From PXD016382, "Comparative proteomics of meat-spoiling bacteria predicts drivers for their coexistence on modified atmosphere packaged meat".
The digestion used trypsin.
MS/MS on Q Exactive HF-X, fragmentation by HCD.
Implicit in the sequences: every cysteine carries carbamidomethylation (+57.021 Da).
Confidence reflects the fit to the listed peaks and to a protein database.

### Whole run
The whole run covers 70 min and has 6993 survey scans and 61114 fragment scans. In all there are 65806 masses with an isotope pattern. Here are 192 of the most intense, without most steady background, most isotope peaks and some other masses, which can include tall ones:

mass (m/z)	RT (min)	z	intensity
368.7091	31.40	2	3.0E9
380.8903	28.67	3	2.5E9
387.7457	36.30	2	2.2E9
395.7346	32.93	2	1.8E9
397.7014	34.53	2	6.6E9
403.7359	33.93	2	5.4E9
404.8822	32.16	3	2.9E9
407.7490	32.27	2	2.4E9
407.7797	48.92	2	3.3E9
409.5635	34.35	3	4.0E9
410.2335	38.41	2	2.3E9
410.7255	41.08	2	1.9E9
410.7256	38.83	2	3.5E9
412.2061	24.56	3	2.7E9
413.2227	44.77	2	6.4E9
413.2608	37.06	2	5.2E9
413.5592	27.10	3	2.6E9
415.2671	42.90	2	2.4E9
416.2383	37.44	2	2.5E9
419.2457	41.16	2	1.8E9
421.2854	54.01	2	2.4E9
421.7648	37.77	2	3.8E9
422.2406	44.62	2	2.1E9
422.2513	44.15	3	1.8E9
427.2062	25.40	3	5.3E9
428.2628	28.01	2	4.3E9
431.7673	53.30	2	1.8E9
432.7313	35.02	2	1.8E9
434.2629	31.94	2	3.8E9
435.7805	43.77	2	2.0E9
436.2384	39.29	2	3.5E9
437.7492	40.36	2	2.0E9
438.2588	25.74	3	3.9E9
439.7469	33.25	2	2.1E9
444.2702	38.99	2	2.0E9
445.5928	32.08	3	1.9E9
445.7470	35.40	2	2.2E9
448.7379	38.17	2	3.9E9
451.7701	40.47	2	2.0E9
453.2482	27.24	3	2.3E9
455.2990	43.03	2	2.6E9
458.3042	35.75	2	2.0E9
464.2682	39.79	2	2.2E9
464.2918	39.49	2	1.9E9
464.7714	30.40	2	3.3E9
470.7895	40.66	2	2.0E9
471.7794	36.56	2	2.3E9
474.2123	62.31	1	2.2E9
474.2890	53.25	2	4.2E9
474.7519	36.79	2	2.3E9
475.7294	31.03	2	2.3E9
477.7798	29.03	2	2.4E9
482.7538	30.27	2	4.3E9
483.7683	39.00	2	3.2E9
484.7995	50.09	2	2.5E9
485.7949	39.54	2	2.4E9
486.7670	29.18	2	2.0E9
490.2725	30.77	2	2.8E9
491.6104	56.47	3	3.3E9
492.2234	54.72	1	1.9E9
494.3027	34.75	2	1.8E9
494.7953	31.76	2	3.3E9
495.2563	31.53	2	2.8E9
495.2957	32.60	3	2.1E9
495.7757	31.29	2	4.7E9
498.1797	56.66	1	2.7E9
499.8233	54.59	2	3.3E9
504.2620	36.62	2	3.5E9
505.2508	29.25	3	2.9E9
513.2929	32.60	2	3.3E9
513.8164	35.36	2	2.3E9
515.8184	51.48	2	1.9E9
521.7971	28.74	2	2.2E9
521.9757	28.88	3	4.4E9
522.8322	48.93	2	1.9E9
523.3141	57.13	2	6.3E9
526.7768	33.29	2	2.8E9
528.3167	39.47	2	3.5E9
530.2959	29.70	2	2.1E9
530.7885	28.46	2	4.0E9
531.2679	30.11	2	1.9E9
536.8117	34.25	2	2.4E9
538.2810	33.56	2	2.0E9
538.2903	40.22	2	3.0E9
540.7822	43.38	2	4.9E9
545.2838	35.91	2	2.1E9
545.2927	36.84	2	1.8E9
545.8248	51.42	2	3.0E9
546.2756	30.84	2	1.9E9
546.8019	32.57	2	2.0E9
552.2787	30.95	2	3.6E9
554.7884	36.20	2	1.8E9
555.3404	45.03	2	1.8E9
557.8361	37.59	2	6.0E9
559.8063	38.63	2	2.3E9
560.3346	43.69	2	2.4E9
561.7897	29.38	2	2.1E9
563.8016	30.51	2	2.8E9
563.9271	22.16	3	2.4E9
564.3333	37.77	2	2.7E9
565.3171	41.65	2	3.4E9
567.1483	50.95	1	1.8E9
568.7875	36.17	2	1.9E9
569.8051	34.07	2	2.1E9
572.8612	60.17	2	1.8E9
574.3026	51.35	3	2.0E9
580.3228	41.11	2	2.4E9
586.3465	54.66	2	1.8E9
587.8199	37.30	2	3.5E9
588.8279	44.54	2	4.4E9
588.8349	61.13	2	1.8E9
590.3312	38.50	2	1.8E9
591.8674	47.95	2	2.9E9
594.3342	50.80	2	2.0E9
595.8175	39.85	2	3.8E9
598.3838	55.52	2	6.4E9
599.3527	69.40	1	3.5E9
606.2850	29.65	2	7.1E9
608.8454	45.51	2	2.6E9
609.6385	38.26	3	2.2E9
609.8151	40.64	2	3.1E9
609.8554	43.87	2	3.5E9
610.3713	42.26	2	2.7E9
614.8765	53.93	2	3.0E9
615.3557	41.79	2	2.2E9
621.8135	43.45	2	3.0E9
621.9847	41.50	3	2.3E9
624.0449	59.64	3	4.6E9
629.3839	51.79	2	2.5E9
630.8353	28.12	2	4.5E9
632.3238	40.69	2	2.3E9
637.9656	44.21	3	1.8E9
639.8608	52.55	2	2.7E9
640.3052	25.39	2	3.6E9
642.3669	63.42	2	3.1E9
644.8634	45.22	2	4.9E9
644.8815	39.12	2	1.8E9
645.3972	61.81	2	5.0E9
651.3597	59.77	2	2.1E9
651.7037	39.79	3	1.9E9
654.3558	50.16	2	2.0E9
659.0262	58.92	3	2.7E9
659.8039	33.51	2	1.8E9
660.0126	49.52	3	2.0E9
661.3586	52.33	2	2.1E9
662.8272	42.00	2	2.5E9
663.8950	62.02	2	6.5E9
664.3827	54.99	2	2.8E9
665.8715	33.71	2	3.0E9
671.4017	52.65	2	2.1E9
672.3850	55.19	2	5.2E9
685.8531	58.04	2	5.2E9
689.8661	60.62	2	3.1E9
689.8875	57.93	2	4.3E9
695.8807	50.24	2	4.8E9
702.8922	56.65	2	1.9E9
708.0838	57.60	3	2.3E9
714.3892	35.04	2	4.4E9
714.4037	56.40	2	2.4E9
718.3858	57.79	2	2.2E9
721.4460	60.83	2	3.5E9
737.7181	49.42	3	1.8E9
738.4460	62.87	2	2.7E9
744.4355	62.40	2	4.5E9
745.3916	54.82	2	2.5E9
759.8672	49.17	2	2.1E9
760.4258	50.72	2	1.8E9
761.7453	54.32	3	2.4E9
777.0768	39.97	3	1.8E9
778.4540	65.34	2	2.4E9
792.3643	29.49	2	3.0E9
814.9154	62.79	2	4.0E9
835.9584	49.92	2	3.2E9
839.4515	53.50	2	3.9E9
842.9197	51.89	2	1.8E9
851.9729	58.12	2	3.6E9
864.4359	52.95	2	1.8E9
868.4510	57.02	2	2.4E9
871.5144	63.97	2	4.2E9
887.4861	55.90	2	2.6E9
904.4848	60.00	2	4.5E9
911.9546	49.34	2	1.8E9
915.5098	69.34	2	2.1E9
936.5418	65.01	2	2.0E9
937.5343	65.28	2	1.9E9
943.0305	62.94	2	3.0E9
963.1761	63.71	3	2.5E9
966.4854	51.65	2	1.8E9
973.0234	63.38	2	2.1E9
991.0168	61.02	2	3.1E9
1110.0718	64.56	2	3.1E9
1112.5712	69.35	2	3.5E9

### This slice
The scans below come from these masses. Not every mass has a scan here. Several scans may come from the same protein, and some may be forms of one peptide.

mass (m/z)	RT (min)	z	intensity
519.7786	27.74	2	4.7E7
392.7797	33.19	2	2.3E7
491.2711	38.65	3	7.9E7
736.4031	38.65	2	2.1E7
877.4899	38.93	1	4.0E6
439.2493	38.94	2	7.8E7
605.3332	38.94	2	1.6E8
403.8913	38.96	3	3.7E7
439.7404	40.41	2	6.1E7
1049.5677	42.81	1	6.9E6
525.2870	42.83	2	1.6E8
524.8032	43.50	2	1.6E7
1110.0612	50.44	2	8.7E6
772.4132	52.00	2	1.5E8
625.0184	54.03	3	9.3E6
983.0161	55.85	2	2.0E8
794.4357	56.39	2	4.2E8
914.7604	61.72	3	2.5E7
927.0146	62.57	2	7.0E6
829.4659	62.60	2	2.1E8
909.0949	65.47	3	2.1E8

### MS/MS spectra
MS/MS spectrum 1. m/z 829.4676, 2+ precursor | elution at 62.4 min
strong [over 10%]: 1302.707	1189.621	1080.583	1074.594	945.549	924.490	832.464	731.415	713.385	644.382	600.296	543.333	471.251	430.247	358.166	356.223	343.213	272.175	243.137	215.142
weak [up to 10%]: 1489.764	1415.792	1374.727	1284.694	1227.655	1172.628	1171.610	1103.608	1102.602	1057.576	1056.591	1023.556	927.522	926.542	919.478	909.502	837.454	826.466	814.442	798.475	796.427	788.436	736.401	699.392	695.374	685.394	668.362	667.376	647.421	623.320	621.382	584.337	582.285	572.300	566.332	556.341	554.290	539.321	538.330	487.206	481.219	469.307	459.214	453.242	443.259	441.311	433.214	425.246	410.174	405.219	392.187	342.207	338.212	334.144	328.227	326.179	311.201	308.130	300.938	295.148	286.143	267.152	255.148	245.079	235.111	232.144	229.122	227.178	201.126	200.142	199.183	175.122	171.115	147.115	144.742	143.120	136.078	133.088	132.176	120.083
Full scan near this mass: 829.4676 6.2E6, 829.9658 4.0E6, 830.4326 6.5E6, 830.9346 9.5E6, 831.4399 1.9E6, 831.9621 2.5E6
Assigned peaks: b2 (243.137) | y8 (832.464) | y11 (1189.621) | b3 (356.223) | y7 (731.415) | y12 (1302.707) | y9 (945.549) | y10 (1074.594) | y2 (272.175) | y4 (430.247) | a2 (215.142) | y3 (343.213) | internal-EILD (471.251) | y6 (644.382) | y5 (543.333) | internal-LDE (358.166) | b6 (713.385) | internal-IL-CO (199.183) | y13 (1415.792) | internal-ILD (342.207) | internal-IL (227.178) | b5 (584.337) | internal-LD (229.122) | b4 (469.307) | b8 (927.522) | y1 (175.122) | y2-NH3 (255.148) | y11-H2O (1171.610) | a4 (441.311) | y10-H2O (1056.591) | internal-DE (245.079) | internal-IS (201.126) | b5-H2O (566.332) | b3-H2O (338.212) | b7 (826.466) | b6-H2O (695.374) | a3 (328.227) | y12-H2O (1284.694) | a5 (556.341) | internal-DELT (459.214) | b8-H2O (909.502) | y13-H2O^2+ (699.392) | a7 (798.475) | y10-NH3 (1057.576)
Candidate: LEILDELTSTISAPR
Match probability: 99%
Source protein: Polyribonucleotide nucleotidyltransferase (pnp, A0AAW8RAW8)
Probable second peptide in the scan: VADFFGVSTDYLLGR, charge 2, m/z 830.43; its peaks: b2 (171.115) | y2 (232.144) | b3 (286.143) | b4 (433.214) | y5 (621.382) | y7 (837.454) | y8 (924.490) | y9 (1023.556) | y10 (1080.583) | y11 (1227.655) | y12 (1374.727)

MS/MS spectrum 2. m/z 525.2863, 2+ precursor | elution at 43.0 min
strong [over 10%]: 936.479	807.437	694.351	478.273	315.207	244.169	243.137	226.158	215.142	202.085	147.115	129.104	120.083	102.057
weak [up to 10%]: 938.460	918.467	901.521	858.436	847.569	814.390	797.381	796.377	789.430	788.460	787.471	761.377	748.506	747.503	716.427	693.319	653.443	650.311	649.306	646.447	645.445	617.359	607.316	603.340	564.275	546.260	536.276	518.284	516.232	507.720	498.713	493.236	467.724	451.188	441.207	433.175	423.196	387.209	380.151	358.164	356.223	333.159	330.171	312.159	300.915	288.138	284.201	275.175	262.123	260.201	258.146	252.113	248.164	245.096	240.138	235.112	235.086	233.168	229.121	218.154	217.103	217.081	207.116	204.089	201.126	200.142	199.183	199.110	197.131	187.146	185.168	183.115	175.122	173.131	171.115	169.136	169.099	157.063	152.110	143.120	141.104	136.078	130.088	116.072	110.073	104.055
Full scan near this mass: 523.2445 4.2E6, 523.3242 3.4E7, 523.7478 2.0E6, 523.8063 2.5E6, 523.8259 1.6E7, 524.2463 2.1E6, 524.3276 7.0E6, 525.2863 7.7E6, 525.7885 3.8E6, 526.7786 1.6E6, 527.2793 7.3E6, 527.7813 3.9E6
Assigned peaks: a2 (215.142) | b2 (243.137) | y2 (244.169) | y7 (807.437) | y6 (694.351) | y1-H2O (129.104) | y8 (936.479) | y1 (147.115) | y3 (315.207) | y4 (478.273) | y2-H2O (226.158) | imm(E) (102.057) | imm(Y) (136.078) | y5 (607.316) | internal-SEY (380.151) | internal-LS (201.126) | y1-NH3 (130.088) | internal-SEYA (451.188) | y8-H2O (918.467) | internal-ELS-H2O (312.159) | internal-ELS (330.171) | internal-YA-CO (207.116) | internal-LSEY (493.236) | y7-H2O (789.430) | internal-LS-CO (173.131) | internal-YA (235.112) | internal-AP-CO (141.104) | internal-AP (169.099) | b3 (356.223) | internal-LS-H2O (183.115)
Candidate: LELSEYAPK
Match probability: 99%
Source protein: Polyribonucleotide nucleotidyltransferase (pnp, A0AAW8RAW8)

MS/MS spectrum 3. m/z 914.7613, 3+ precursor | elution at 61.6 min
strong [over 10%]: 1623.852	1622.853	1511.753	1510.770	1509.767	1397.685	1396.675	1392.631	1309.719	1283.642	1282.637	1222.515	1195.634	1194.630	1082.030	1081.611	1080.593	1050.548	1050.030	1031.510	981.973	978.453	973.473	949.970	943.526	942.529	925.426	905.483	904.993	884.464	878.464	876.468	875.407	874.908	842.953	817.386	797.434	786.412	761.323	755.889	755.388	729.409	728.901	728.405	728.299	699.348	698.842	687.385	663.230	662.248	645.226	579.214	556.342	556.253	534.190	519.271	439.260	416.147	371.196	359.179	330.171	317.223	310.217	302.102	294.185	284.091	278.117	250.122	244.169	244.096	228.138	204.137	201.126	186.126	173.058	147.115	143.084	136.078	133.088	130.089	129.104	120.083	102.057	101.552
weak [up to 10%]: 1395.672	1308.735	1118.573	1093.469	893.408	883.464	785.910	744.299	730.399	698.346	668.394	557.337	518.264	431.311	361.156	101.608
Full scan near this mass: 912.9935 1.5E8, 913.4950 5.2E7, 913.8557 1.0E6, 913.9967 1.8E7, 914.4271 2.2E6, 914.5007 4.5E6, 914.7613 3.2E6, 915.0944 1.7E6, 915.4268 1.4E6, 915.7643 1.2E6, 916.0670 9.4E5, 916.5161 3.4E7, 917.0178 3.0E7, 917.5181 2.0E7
Assigned peaks: y17^2+ (981.973) | y2 (294.185) | y19^2+ (1082.030) | y1-H2O (129.104) | y16^2+ (925.426) | y18^2+ (1031.510) | b3 (302.102) | y1 (147.115) | b4 (416.147) | b5 (579.214) | imm(Y) (136.078) | y12 (1392.631) | b7-H2O (761.323) | y15^2+ isotope (875.407) | b2 (173.058) | internal-LTD (330.171) | y14^2+ (817.386) | y17-CH4SO^2+ (949.970) | imm(F) (120.083) | y6 (728.299) | y8 (978.453) | b3-H2O (284.091) | b6-NH3 (663.230) | y1-NH3 (130.089) | y10 (1222.515) | y17-NH3^2+ (973.473) | imm(E) (102.057) | y19-CH4SO^2+ (1050.030) | y15^2+ (874.908) | y4 (556.253) | b6-H2O (662.248) | y9 (1093.469)
Candidate: DGENYTVLTDIQGLEDHLGDM[Oxidation]DFK via the M+1 peak
Match probability: 99%
Source protein: Polyribonucleotide nucleotidyltransferase (pnp, A0AAW8RAW8)

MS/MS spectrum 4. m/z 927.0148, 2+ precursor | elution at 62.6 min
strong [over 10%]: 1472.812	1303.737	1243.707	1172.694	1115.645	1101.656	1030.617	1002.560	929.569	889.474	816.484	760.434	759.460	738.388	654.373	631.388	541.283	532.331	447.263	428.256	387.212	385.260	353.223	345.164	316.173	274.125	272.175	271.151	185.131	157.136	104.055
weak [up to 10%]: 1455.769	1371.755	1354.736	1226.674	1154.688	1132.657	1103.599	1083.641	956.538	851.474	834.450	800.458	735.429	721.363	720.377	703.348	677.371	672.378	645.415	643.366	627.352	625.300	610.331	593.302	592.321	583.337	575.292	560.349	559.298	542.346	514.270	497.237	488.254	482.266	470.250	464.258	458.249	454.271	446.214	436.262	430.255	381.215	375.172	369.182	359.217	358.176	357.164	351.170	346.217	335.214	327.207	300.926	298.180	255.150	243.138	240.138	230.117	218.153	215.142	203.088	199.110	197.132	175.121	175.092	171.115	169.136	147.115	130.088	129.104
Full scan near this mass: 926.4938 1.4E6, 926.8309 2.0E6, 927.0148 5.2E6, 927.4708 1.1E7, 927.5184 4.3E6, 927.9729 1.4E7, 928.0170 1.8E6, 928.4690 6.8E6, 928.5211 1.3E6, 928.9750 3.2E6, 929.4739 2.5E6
Assigned peaks: a4 (353.223) | y9 (1002.560) | y10 (1115.645) | y8 (889.474) | y13 (1472.812) | y11 (1243.707) | y4 (447.263) | y7 (760.434) | b7 (738.388) | y6 (631.388) | y12 (1371.755) | internal-TQQ (358.176) | b7-NH3 (721.363) | b5-H2O (464.258) | internal-D[Dehydrated]GIT (369.182) | b8 (851.474) | b4 (381.215) | y5 (560.349) | y1 (147.115) | y1-H2O (129.104) | y3 (346.217) | y2 (218.153) | b5 (482.266) | y11-NH3 (1226.674) | y12-NH3 (1354.736) | b6-H2O (592.321) | b8-NH3 (834.450) | b7-H2O (720.377) | b6-NH3 (593.302) | b6 (610.331) | a3 (240.138) | a5 (454.271) | y1-NH3 (130.088)
Candidate: ID[Dehydrated]GITQQILEEALTQAK
Match probability: 85%
Source protein: Polyribonucleotide nucleotidyltransferase (pnp, A0AAW8RAW8)

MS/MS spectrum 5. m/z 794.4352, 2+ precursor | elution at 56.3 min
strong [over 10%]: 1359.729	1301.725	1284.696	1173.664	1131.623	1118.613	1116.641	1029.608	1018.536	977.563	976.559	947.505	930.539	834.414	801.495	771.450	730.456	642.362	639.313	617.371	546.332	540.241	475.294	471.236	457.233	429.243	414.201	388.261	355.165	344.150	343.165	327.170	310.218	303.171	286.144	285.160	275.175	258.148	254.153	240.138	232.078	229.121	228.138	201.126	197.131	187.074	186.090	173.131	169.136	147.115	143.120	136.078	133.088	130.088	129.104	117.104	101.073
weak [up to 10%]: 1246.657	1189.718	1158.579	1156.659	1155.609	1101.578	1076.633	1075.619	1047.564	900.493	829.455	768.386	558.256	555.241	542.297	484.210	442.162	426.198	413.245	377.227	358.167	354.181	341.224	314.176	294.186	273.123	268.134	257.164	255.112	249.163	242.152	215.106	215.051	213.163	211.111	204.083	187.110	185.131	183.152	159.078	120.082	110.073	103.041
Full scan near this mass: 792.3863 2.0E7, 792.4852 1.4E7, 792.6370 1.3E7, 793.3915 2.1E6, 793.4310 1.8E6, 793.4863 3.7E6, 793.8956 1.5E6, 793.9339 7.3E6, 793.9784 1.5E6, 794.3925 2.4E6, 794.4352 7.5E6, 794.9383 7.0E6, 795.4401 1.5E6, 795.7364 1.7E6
Assigned peaks: b3 (344.150) | y9 (1018.536) | a2 (201.126) | y1 (147.115) | b2 (229.121) | y10 (1131.623) | y8 (947.505) | y1-H2O (129.104) | b4 (457.233) | a4 (429.243) | y7 (834.414) | y1-NH3 (130.088) | y12 (1359.729) | y3 (377.227) | b2-H2O (211.111)
Candidate: VEDILALNDEVMVK
Match probability: 90%
Source protein: Polyribonucleotide nucleotidyltransferase (pnp, A0AAW8RAW8)
Probable second peptide in the scan: ADVQGSVEALAASLQK, charge 2, m/z 793.93; its peaks: b2 (187.074) | y2 (275.175) | b3 (286.144) | y3 (388.261) | b4 (414.201) | y4 (475.294) | y5 (546.332) | b6 (558.256) | y6 (617.371) | y7 (730.456) | y8 (801.495) | y9 (930.539) | y10 (1029.608) | y11 (1116.641) | y12 (1173.664) | y13 (1301.725)

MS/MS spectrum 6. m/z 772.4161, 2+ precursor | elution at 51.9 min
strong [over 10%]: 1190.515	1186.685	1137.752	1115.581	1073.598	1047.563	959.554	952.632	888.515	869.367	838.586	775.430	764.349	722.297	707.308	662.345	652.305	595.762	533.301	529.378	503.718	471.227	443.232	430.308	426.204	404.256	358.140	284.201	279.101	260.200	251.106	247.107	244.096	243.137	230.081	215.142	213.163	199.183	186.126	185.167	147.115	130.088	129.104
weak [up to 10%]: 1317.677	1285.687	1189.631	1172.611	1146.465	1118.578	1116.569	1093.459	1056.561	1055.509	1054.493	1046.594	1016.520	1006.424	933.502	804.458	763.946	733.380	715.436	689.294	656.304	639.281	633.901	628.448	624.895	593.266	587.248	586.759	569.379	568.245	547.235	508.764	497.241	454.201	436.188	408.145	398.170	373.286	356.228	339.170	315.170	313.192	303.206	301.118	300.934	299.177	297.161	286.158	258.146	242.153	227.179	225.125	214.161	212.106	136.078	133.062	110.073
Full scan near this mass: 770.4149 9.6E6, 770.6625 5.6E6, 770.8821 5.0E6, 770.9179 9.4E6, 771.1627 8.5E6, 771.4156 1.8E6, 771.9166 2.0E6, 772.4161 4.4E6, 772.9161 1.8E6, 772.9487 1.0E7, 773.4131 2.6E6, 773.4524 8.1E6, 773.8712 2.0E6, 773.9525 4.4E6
Assigned peaks: y10 (1073.598) | y7 (775.430) | b4 (358.140) | y1-H2O (129.104) | y8 (888.515) | y1 (147.115) | y9 (959.554) | b3 (230.081) | y11 (1186.685) | y6 (662.345) | a5 (443.232) | y4 (404.256) | b5 (471.227) | y1-NH3 (130.088) | y5 (533.301) | b5-NH3 (454.201) | b7-NH3 (639.281) | y3 (303.206) | b6-NH3 (568.245) | b7 (656.304) | internal-INA (299.177) | internal-GDQ (301.118)
Candidate: GGDQINAIIEETGVK
Match probability: 99%
Source protein: Polyribonucleotide nucleotidyltransferase (pnp, A0AAW8RAW8)
Probable second peptide in the scan: DYEGKNPLVVGILK, charge 2, m/z 772.95; its peaks: y2 (260.200) | b2 (279.101) | y3 (373.286) | b3 (408.145) | y4 (430.308) | y5 (529.378) | b5 (593.266) | y6 (628.448) | b6 (707.308) | y8 (838.586) | y9 (952.632) | b9 (1016.520) | b10 (1115.581) | y11 (1137.752) | b11 (1172.611)

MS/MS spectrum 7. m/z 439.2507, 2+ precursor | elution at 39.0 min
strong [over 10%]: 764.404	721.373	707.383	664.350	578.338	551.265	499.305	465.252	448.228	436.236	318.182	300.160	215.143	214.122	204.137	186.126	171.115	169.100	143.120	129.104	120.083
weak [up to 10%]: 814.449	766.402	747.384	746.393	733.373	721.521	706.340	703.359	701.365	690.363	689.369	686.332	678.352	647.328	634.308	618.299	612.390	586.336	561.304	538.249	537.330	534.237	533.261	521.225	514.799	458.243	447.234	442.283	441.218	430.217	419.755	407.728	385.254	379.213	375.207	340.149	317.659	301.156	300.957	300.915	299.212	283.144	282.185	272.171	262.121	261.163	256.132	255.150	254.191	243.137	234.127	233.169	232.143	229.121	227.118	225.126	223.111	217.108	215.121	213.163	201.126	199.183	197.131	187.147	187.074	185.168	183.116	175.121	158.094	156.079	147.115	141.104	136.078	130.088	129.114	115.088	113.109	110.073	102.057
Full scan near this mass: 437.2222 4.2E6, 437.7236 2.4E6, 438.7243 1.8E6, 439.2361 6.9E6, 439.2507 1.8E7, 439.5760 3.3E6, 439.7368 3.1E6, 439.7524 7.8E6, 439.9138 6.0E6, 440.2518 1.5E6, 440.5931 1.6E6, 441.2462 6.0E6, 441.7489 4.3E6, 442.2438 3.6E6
Assigned peaks: y1-H2O (129.104) | y7 (764.404) | y4 (465.252) | y3 (318.182) | b2 (171.115) | b3 (300.160) | y5 (578.338) | y6 (707.383) | y2-H2O (186.126) | y4-NH3 (448.228) | a2 (143.120) | y2 (204.137) | imm(F) (120.083) | y3-NH3 (301.156) | y7-NH3 (747.384) | imm(E) (102.057) | y7-H2O (746.393) | y1 (147.115) | y6-H2O (689.369) | y1-NH3 (130.088) | internal-IFN (375.207)
Candidate: IGEIFNGK
Match probability: 99%
Source protein: Polyribonucleotide nucleotidyltransferase (pnp, A0AAW8RAW8)

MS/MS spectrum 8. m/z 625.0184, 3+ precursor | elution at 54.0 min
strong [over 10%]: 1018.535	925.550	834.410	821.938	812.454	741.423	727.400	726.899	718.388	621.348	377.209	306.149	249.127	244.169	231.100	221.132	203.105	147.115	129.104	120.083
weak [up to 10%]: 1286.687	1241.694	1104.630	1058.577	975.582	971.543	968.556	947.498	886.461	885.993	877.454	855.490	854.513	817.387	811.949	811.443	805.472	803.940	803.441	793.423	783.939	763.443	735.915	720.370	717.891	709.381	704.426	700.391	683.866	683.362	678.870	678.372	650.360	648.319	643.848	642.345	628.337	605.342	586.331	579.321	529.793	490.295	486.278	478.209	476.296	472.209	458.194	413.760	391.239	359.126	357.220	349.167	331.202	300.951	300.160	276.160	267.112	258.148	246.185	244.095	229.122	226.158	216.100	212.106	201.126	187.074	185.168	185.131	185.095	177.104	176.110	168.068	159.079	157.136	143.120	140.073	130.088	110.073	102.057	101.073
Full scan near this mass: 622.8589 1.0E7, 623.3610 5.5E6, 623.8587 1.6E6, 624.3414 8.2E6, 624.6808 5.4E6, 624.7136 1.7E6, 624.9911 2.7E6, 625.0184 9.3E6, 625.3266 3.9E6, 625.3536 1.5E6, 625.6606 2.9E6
Assigned peaks: b7 (741.423) | y7 (834.410) | y1 (147.115) | a2 (129.104) | b9 (925.550) | y9 (1018.535) | y8 (947.498) | b6 (628.337) | y6 (720.370) | y1-NH3 (130.088) | b8 (854.513) | y2 (246.185) | y4 (476.296) | y5 (605.342) | y7-NH3 (817.387) | imm(E) (102.057)
Candidate: VGKVEDILALNDEVMVK via the M+1 peak
Match probability: 99%
Source protein: Polyribonucleotide nucleotidyltransferase (pnp, A0AAW8RAW8)

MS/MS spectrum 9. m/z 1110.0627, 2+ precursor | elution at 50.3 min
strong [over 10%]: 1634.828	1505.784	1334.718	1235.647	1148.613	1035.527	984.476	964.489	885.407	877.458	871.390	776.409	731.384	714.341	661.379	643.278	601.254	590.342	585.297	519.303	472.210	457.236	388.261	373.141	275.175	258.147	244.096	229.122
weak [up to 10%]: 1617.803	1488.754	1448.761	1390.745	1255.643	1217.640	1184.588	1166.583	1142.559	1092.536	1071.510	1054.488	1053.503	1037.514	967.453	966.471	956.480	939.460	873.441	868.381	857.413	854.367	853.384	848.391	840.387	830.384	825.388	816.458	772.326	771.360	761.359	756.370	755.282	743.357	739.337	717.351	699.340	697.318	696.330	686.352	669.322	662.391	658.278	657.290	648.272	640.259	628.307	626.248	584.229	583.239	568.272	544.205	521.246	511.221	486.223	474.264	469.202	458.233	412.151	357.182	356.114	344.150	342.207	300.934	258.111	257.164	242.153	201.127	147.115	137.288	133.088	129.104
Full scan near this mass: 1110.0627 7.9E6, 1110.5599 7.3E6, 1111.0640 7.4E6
Assigned peaks: y12 (1235.647) | y10 (1035.527) | y9 (964.489) | b9 (984.476) | y15 (1505.784) | y4 (519.303) | y11 (1148.613) | y3 (388.261) | y2 (275.175) | y13 (1334.718) | b2 (229.122) | y6 (661.379) | y5 (590.342) | internal-DIDQ (472.210) | y2-NH3 (258.147) | b6 (714.341) | y8 (877.458) | b8 (885.407) | b4 (457.236) | y16 (1634.828) | y7 (776.409) | internal-DQ (244.096) | b5 (585.297) | internal-DQE (373.141) | b8-NH3 (868.381) | y2-H2O (257.164) | y14 (1448.761) | b9-NH3 (967.453) | internal-IDQ (357.182) | internal-IDQE (486.223) | b9-H2O (966.471) | y1 (147.115) | b7 (771.360) | b11-H2O (1166.583) | internal-QE (258.111) | internal-DID (344.150) | b10-NH3 (1054.488) | b10 (1071.510) | b3 (342.207) | y18^2+ (939.460) | a2 (201.127) | internal-IQ (242.153) | b6-H2O (696.330) | a9 (956.480) | b6-NH3 (697.318) | y15-NH3 (1488.754) | b5-NH3 (568.272) | y1-H2O (129.104) | y12-H2O (1217.640) | b11 (1184.588) | b12 (1255.643) | a8 (857.413) | y16-NH3 (1617.803) | y17-NH3^2+ (873.441)
Candidate: IDIDQEGNVSIASTDAAMIQK
Match probability: 99%
Source protein: Polyribonucleotide nucleotidyltransferase (pnp, A0AAW8RAW8)

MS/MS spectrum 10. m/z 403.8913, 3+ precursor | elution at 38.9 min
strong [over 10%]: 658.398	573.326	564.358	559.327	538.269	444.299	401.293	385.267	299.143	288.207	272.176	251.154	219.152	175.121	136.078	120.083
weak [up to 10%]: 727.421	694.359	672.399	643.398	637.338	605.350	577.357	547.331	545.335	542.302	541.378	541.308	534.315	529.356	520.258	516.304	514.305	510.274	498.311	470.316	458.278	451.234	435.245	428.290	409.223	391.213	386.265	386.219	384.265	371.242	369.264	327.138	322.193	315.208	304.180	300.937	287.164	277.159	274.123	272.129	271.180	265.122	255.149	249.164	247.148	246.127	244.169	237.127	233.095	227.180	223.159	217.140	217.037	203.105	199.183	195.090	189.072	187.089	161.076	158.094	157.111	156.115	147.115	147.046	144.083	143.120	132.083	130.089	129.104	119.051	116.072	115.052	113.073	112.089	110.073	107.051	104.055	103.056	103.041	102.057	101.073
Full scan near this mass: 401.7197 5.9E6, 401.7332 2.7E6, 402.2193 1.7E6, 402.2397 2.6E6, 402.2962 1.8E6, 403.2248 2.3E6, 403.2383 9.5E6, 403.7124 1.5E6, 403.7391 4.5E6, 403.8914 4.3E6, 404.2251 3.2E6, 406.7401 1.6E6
Assigned peaks: y1 (175.121) | y5 (573.326) | b5 (538.269) | y2 (272.176) | b2 (251.154) | y2-NH3 (255.149) | b5-H2O (520.258) | imm(H) (110.073) | y4 (516.304) | imm(M) (104.055) | a2 (223.159) | b4-H2O (391.213) | b3-H2O (304.180) | y1-NH3 (158.094) | b3 (322.193) | b7 (694.359) | imm(E) (102.057) | b4 (409.223) | a5 (510.274) | y6 (672.399) | b6 (637.338) | imm(R-NH3) (112.089) | y1-H2O (157.111) | y5^2+ (287.164)
Candidate: HLASEVGMLPR
Match probability: 99%
Source protein: Polyribonucleotide nucleotidyltransferase (pnp, A0AAW8RAW8)

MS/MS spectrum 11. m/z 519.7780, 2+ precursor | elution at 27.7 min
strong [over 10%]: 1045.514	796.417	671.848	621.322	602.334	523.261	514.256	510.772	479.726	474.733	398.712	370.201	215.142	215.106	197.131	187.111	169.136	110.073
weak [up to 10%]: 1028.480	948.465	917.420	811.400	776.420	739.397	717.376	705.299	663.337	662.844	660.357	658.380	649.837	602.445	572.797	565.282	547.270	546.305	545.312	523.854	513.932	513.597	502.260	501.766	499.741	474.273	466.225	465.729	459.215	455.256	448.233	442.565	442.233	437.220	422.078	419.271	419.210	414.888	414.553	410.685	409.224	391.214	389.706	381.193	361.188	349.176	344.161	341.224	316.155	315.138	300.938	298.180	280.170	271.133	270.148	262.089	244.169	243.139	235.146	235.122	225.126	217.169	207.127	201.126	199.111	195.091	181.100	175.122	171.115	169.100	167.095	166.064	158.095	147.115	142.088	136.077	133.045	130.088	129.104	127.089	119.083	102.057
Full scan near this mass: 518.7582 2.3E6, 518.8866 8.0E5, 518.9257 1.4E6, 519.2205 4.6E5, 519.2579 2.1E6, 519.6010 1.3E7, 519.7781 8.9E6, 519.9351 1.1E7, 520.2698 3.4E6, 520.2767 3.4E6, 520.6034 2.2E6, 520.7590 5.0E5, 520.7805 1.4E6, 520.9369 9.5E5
Assigned peaks: parent-H2O^2+ (510.772) | y6 (602.334) | y8^2+ (398.712) | y7^2+ (370.201) | y8 (796.417) | a2 (215.142) | imm(H) (110.073) | y1 (175.122) | y3 (361.188) | y5 (545.312) | b4-H2O (419.210) | y9^2+ (455.256) | y4 (474.273) | a4 (409.224) | b2-H2O (225.126) | b6-H2O (547.270) | b2 (243.139) | y7 (739.397) | b8-H2O (717.376) | b4 (437.220) | y8-H2O^2+ (389.706) | y3-NH3 (344.161) | y1-NH3 (158.095) | b7-H2O (660.357) | b6 (565.282) | a1 (102.057)
Candidate: EIGHGALGER
Match probability: 99%
Source protein: Polyribonucleotide nucleotidyltransferase (pnp, A0AAW8RAW8)

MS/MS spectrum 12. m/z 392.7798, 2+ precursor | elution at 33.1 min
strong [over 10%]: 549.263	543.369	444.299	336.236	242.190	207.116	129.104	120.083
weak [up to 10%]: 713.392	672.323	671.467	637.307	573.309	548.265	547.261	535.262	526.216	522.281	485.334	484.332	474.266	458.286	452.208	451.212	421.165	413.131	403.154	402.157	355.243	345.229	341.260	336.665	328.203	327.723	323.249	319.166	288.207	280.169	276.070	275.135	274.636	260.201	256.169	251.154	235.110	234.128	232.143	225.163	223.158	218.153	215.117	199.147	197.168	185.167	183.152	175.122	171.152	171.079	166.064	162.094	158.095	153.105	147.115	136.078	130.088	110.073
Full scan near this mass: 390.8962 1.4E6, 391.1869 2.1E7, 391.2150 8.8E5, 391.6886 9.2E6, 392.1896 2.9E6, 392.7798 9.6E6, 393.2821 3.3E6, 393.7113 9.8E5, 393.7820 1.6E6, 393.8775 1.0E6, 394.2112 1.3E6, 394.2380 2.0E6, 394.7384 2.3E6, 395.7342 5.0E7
Assigned peaks: y5 (543.369) | y4 (444.299) | y6^2+ (336.236) | b2 (242.190) | y6 (671.467) | y3 (345.229) | y1 (175.122) | y6-NH3^2+ (327.723) | b3 (341.260) | y2 (232.143) | internal-VV (199.147) | y3-NH3 (328.203) | y2-NH3 (215.117) | b2-NH3 (225.163) | b3-H2O (323.249) | internal-VV-CO (171.152) | y1-NH3 (158.095)
Candidate: IKVVIGR
Match probability: 99%
Source protein: Polyribonucleotide nucleotidyltransferase (pnp, A0AAW8RAW8)

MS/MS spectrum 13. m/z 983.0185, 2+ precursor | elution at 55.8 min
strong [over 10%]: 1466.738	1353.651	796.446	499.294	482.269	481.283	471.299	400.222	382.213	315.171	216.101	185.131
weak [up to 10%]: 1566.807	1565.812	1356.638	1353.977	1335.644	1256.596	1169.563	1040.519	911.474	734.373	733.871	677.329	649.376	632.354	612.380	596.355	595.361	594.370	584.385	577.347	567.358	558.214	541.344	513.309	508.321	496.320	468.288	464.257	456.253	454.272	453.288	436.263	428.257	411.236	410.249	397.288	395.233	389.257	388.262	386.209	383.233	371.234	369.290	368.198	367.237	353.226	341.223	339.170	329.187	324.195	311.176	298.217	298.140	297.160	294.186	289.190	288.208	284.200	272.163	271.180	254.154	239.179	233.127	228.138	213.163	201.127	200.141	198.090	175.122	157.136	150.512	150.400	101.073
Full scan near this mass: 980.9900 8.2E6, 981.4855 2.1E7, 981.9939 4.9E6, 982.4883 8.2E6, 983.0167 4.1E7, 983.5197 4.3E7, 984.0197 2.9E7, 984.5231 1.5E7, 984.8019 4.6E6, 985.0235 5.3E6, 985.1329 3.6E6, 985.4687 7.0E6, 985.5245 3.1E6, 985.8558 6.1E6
Assigned peaks: y11 (1353.651) | b5 (499.294) | y6 (796.446) | internal-SQV (315.171) | y12 (1466.738) | internal-SQ (216.101) | b5-H2O (481.283) | b4 (400.222) | a5 (471.299) | b5-NH3 (482.269) | b2 (185.131) | b4-H2O (382.213) | b6 (612.380) | y5 (649.376) | a2 (157.136) | internal-LSQV (428.257) | b6-H2O (594.370) | y11^2+ (677.329) | y13 isotope (1566.807) | y13 (1565.812) | internal-QV (228.138) | y1 (175.122) | y8 (1040.519) | internal-LSQ (329.187) | a6 (584.385) | y10 (1256.596) | b3 (272.163) | internal-SQV-H2O (297.160) | y11-H2O (1335.644) | y7 (911.474) | y12^2+ isotope (734.373) | y12^2+ (733.871) | internal-QVI (341.223) | y2-NH3 (271.180) | internal-LSQ-H2O (311.176) | imm(Q) (101.073) | internal-QV-CO (200.141) | b3-H2O (254.154) | internal-VI (213.163) | internal-SQ-H2O (198.090) | y3 (389.257) | y2 (288.208) | internal-PSEED (558.214) | internal-LS (201.127) | y5-NH3 (632.354)
Candidate: ALSQVIPSEEDFPYTIR
Match probability: 99%
Source protein: Polyribonucleotide nucleotidyltransferase (pnp, A0AAW8RAW8)

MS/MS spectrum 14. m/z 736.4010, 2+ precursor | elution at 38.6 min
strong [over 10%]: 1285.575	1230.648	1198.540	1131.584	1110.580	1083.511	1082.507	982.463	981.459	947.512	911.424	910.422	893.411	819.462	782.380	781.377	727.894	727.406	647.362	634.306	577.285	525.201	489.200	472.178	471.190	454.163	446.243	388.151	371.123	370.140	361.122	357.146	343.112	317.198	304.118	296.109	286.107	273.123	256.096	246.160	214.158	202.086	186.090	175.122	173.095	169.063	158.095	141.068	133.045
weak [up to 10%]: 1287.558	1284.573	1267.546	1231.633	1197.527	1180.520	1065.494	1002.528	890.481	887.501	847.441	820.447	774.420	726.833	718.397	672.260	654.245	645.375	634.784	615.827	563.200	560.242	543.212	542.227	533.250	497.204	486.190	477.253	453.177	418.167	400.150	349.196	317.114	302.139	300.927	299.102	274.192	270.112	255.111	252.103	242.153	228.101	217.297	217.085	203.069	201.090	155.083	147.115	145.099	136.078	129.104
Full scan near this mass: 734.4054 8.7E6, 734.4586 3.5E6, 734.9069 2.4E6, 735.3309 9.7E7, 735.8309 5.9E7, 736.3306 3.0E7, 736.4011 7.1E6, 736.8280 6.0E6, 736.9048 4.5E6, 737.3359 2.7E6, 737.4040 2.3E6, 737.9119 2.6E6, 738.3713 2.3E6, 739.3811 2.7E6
Assigned peaks: parent-NH3^2+ (727.894) | y1 (175.122) | parent-H2O^2+ (727.406) | a2 (214.158) | y1-NH3 (158.095) | y10 (1230.648) | y9 (1131.584) | b2 (242.153) | y8 (1002.528) | y10^2+ (615.827) | y2 (274.192) | y6 (774.420) | y5 (645.375) | y7 (887.501)
Candidate: QIVEDLEKNEVR
Match probability: 90%
Source protein: Polyribonucleotide nucleotidyltransferase (pnp, A0AAW8RAW8)
Probable second peptide in the scan: ANSDTAEFGMEAAR, charge 2, m/z 735.33; its peaks: b2 (186.090) | y2 (246.160) | b3 (273.123) | y3 (317.198) | b4 (388.151) | y4 (446.243) | b5 (489.200) | b6 (560.242) | y5 (577.285) | y6 (634.306) | y7 (781.377) | y8 (910.422) | y9 (981.459) | y10 (1082.507) | y12 (1284.573)

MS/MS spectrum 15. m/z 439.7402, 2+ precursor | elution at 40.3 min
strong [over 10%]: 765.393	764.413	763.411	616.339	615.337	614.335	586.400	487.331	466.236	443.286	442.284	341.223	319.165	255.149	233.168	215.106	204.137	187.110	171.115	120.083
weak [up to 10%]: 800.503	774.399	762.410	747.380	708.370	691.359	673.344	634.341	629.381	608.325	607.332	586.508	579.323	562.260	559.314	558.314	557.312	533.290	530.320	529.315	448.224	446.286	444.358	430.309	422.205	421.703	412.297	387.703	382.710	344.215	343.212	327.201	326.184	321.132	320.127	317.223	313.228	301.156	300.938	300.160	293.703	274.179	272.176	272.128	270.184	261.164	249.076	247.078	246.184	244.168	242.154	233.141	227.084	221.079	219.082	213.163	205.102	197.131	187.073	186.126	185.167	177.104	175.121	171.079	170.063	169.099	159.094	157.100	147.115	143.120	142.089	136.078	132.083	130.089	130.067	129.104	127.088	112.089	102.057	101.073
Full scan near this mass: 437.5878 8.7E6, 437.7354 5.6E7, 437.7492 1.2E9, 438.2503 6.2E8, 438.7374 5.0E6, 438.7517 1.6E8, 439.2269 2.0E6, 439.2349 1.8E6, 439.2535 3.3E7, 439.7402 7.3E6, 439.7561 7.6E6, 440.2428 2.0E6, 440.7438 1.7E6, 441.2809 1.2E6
Compared with scan 7, the neutral mass is about 0.98 Da heavier. Recurring here: scan 7's b2, b3, y1 and y2. Shifted by that mass: that scan's y3 to 319.165, y4 to 466.236, y5 to 579.323, y6 to 708.370, y7 to 765.393.
Assigned peaks: imm(F) (120.083) | y2-NH3 (187.110) | y7 (765.393) | y3 (319.165) | y2 (204.137) | y4 (466.236) | b2 (171.115) | b3 (300.160) | y1 (147.115) | y1-H2O (129.104) | y5 (579.323) | a2 (143.120) | y7-H2O (747.380) | y6 (708.370) | y1-NH3 (130.089) | y4-H2O (448.224) | internal-FN[Deamidated]G (320.127) | y3-H2O (301.156) | imm(E) (102.057) | y2-H2O (186.126)
Candidate: IGEIFN[Deamidated]GK
Match probability: 99%
Source protein: Polyribonucleotide nucleotidyltransferase (pnp, A0AAW8RAW8)

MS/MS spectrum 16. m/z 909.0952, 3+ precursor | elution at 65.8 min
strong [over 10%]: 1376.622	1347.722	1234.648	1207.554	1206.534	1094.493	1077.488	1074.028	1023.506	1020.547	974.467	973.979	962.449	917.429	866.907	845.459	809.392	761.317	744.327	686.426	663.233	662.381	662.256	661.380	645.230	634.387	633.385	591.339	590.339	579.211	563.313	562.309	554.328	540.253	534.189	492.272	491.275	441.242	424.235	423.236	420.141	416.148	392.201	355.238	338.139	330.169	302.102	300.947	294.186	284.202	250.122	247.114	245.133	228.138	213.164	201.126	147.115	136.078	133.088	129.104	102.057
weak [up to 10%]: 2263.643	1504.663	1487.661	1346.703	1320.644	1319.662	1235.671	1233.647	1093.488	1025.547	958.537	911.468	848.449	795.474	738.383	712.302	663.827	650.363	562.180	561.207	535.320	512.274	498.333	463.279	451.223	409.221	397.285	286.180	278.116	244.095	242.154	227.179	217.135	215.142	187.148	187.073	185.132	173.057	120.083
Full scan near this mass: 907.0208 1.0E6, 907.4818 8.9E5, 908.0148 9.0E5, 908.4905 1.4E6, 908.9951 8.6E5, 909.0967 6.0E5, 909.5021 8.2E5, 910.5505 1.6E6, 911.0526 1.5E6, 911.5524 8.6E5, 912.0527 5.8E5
Assigned peaks: y17^2+ (973.979) | y2 (294.186) | y16^2+ (917.429) | y19^2+ (1074.028) | y18^2+ (1023.506) | y1 (147.115) | b5 (579.211) | y12 (1376.622) | b3 (302.102) | y14^2+ (809.392) | b4 (416.148) | y13-NH3^2+ (744.327) | b6-NH3 (663.233) | b22-H2O^2+ (1207.554) | imm(E) (102.057) | y8 (962.449) | y15^2+ (866.907) | imm(Y) (136.078) | y1-H2O (129.104) | y10 (1206.534) | y4 (540.253) | internal-LTD (330.169) | b6-H2O (662.256) | y9 (1077.488) | b7-H2O (761.317) | imm(F) (120.083) | b2 (173.057) | y6 (712.302) | b20^2+ (1093.488) | y13 (1504.663) | y13-NH3 (1487.661) | b5-H2O (561.207) | b5-NH3 (562.180)
Candidate: DGENYTVLTDIQGLEDHLGDMDFK
Match probability: 99%
Source protein: Polyribonucleotide nucleotidyltransferase (pnp, A0AAW8RAW8)

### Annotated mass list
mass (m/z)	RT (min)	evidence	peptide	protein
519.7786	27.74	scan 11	EIGHGALGER	pnp
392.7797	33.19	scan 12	IKVVIGR	pnp
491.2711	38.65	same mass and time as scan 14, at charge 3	QIVEDLEKNEVR	pnp
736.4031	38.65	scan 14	QIVEDLEKNEVR	pnp
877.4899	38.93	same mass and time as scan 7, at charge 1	IGEIFNGK	pnp
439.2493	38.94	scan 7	IGEIFNGK	pnp
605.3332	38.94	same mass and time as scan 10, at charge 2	HLASEVGMLPR	pnp
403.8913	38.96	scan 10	HLASEVGMLPR	pnp
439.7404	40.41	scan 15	IGEIFN[Deamidated]GK	pnp
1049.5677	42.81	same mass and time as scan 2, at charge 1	LELSEYAPK	pnp
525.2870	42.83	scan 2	LELSEYAPK	pnp
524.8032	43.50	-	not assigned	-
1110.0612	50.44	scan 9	IDIDQEGNVSIASTDAAMIQK	pnp
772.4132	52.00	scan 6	GGDQINAIIEETGVK	pnp
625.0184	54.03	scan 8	VGKVEDILALNDEVMVK via the M+1 peak	pnp
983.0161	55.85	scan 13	ALSQVIPSEEDFPYTIR	pnp
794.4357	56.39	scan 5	VEDILALNDEVMVK	pnp
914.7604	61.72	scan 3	DGENYTVLTDIQGLEDHLGDM[Oxidation]DFK via the M+1 peak	pnp
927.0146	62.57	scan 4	ID[Dehydrated]GITQQILEEALTQAK	pnp
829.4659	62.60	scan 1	LEILDELTSTISAPR	pnp
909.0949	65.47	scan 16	DGENYTVLTDIQGLEDHLGDMDFK	pnp

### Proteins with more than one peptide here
- Scans 1, 2, 3, 4, 5, 6, 7, 8, 9, 10, 11, 12, 13, 14, 15 and 16: 14 peptides of Polyribonucleotide nucleotidyltransferase (pnp, A0AAW8RAW8). These scans cover residues 299-310, 330-340, 404-430, 475-498, 515-531, 535-558, 569-611, 625-632 and 663-679 of its 710 residues.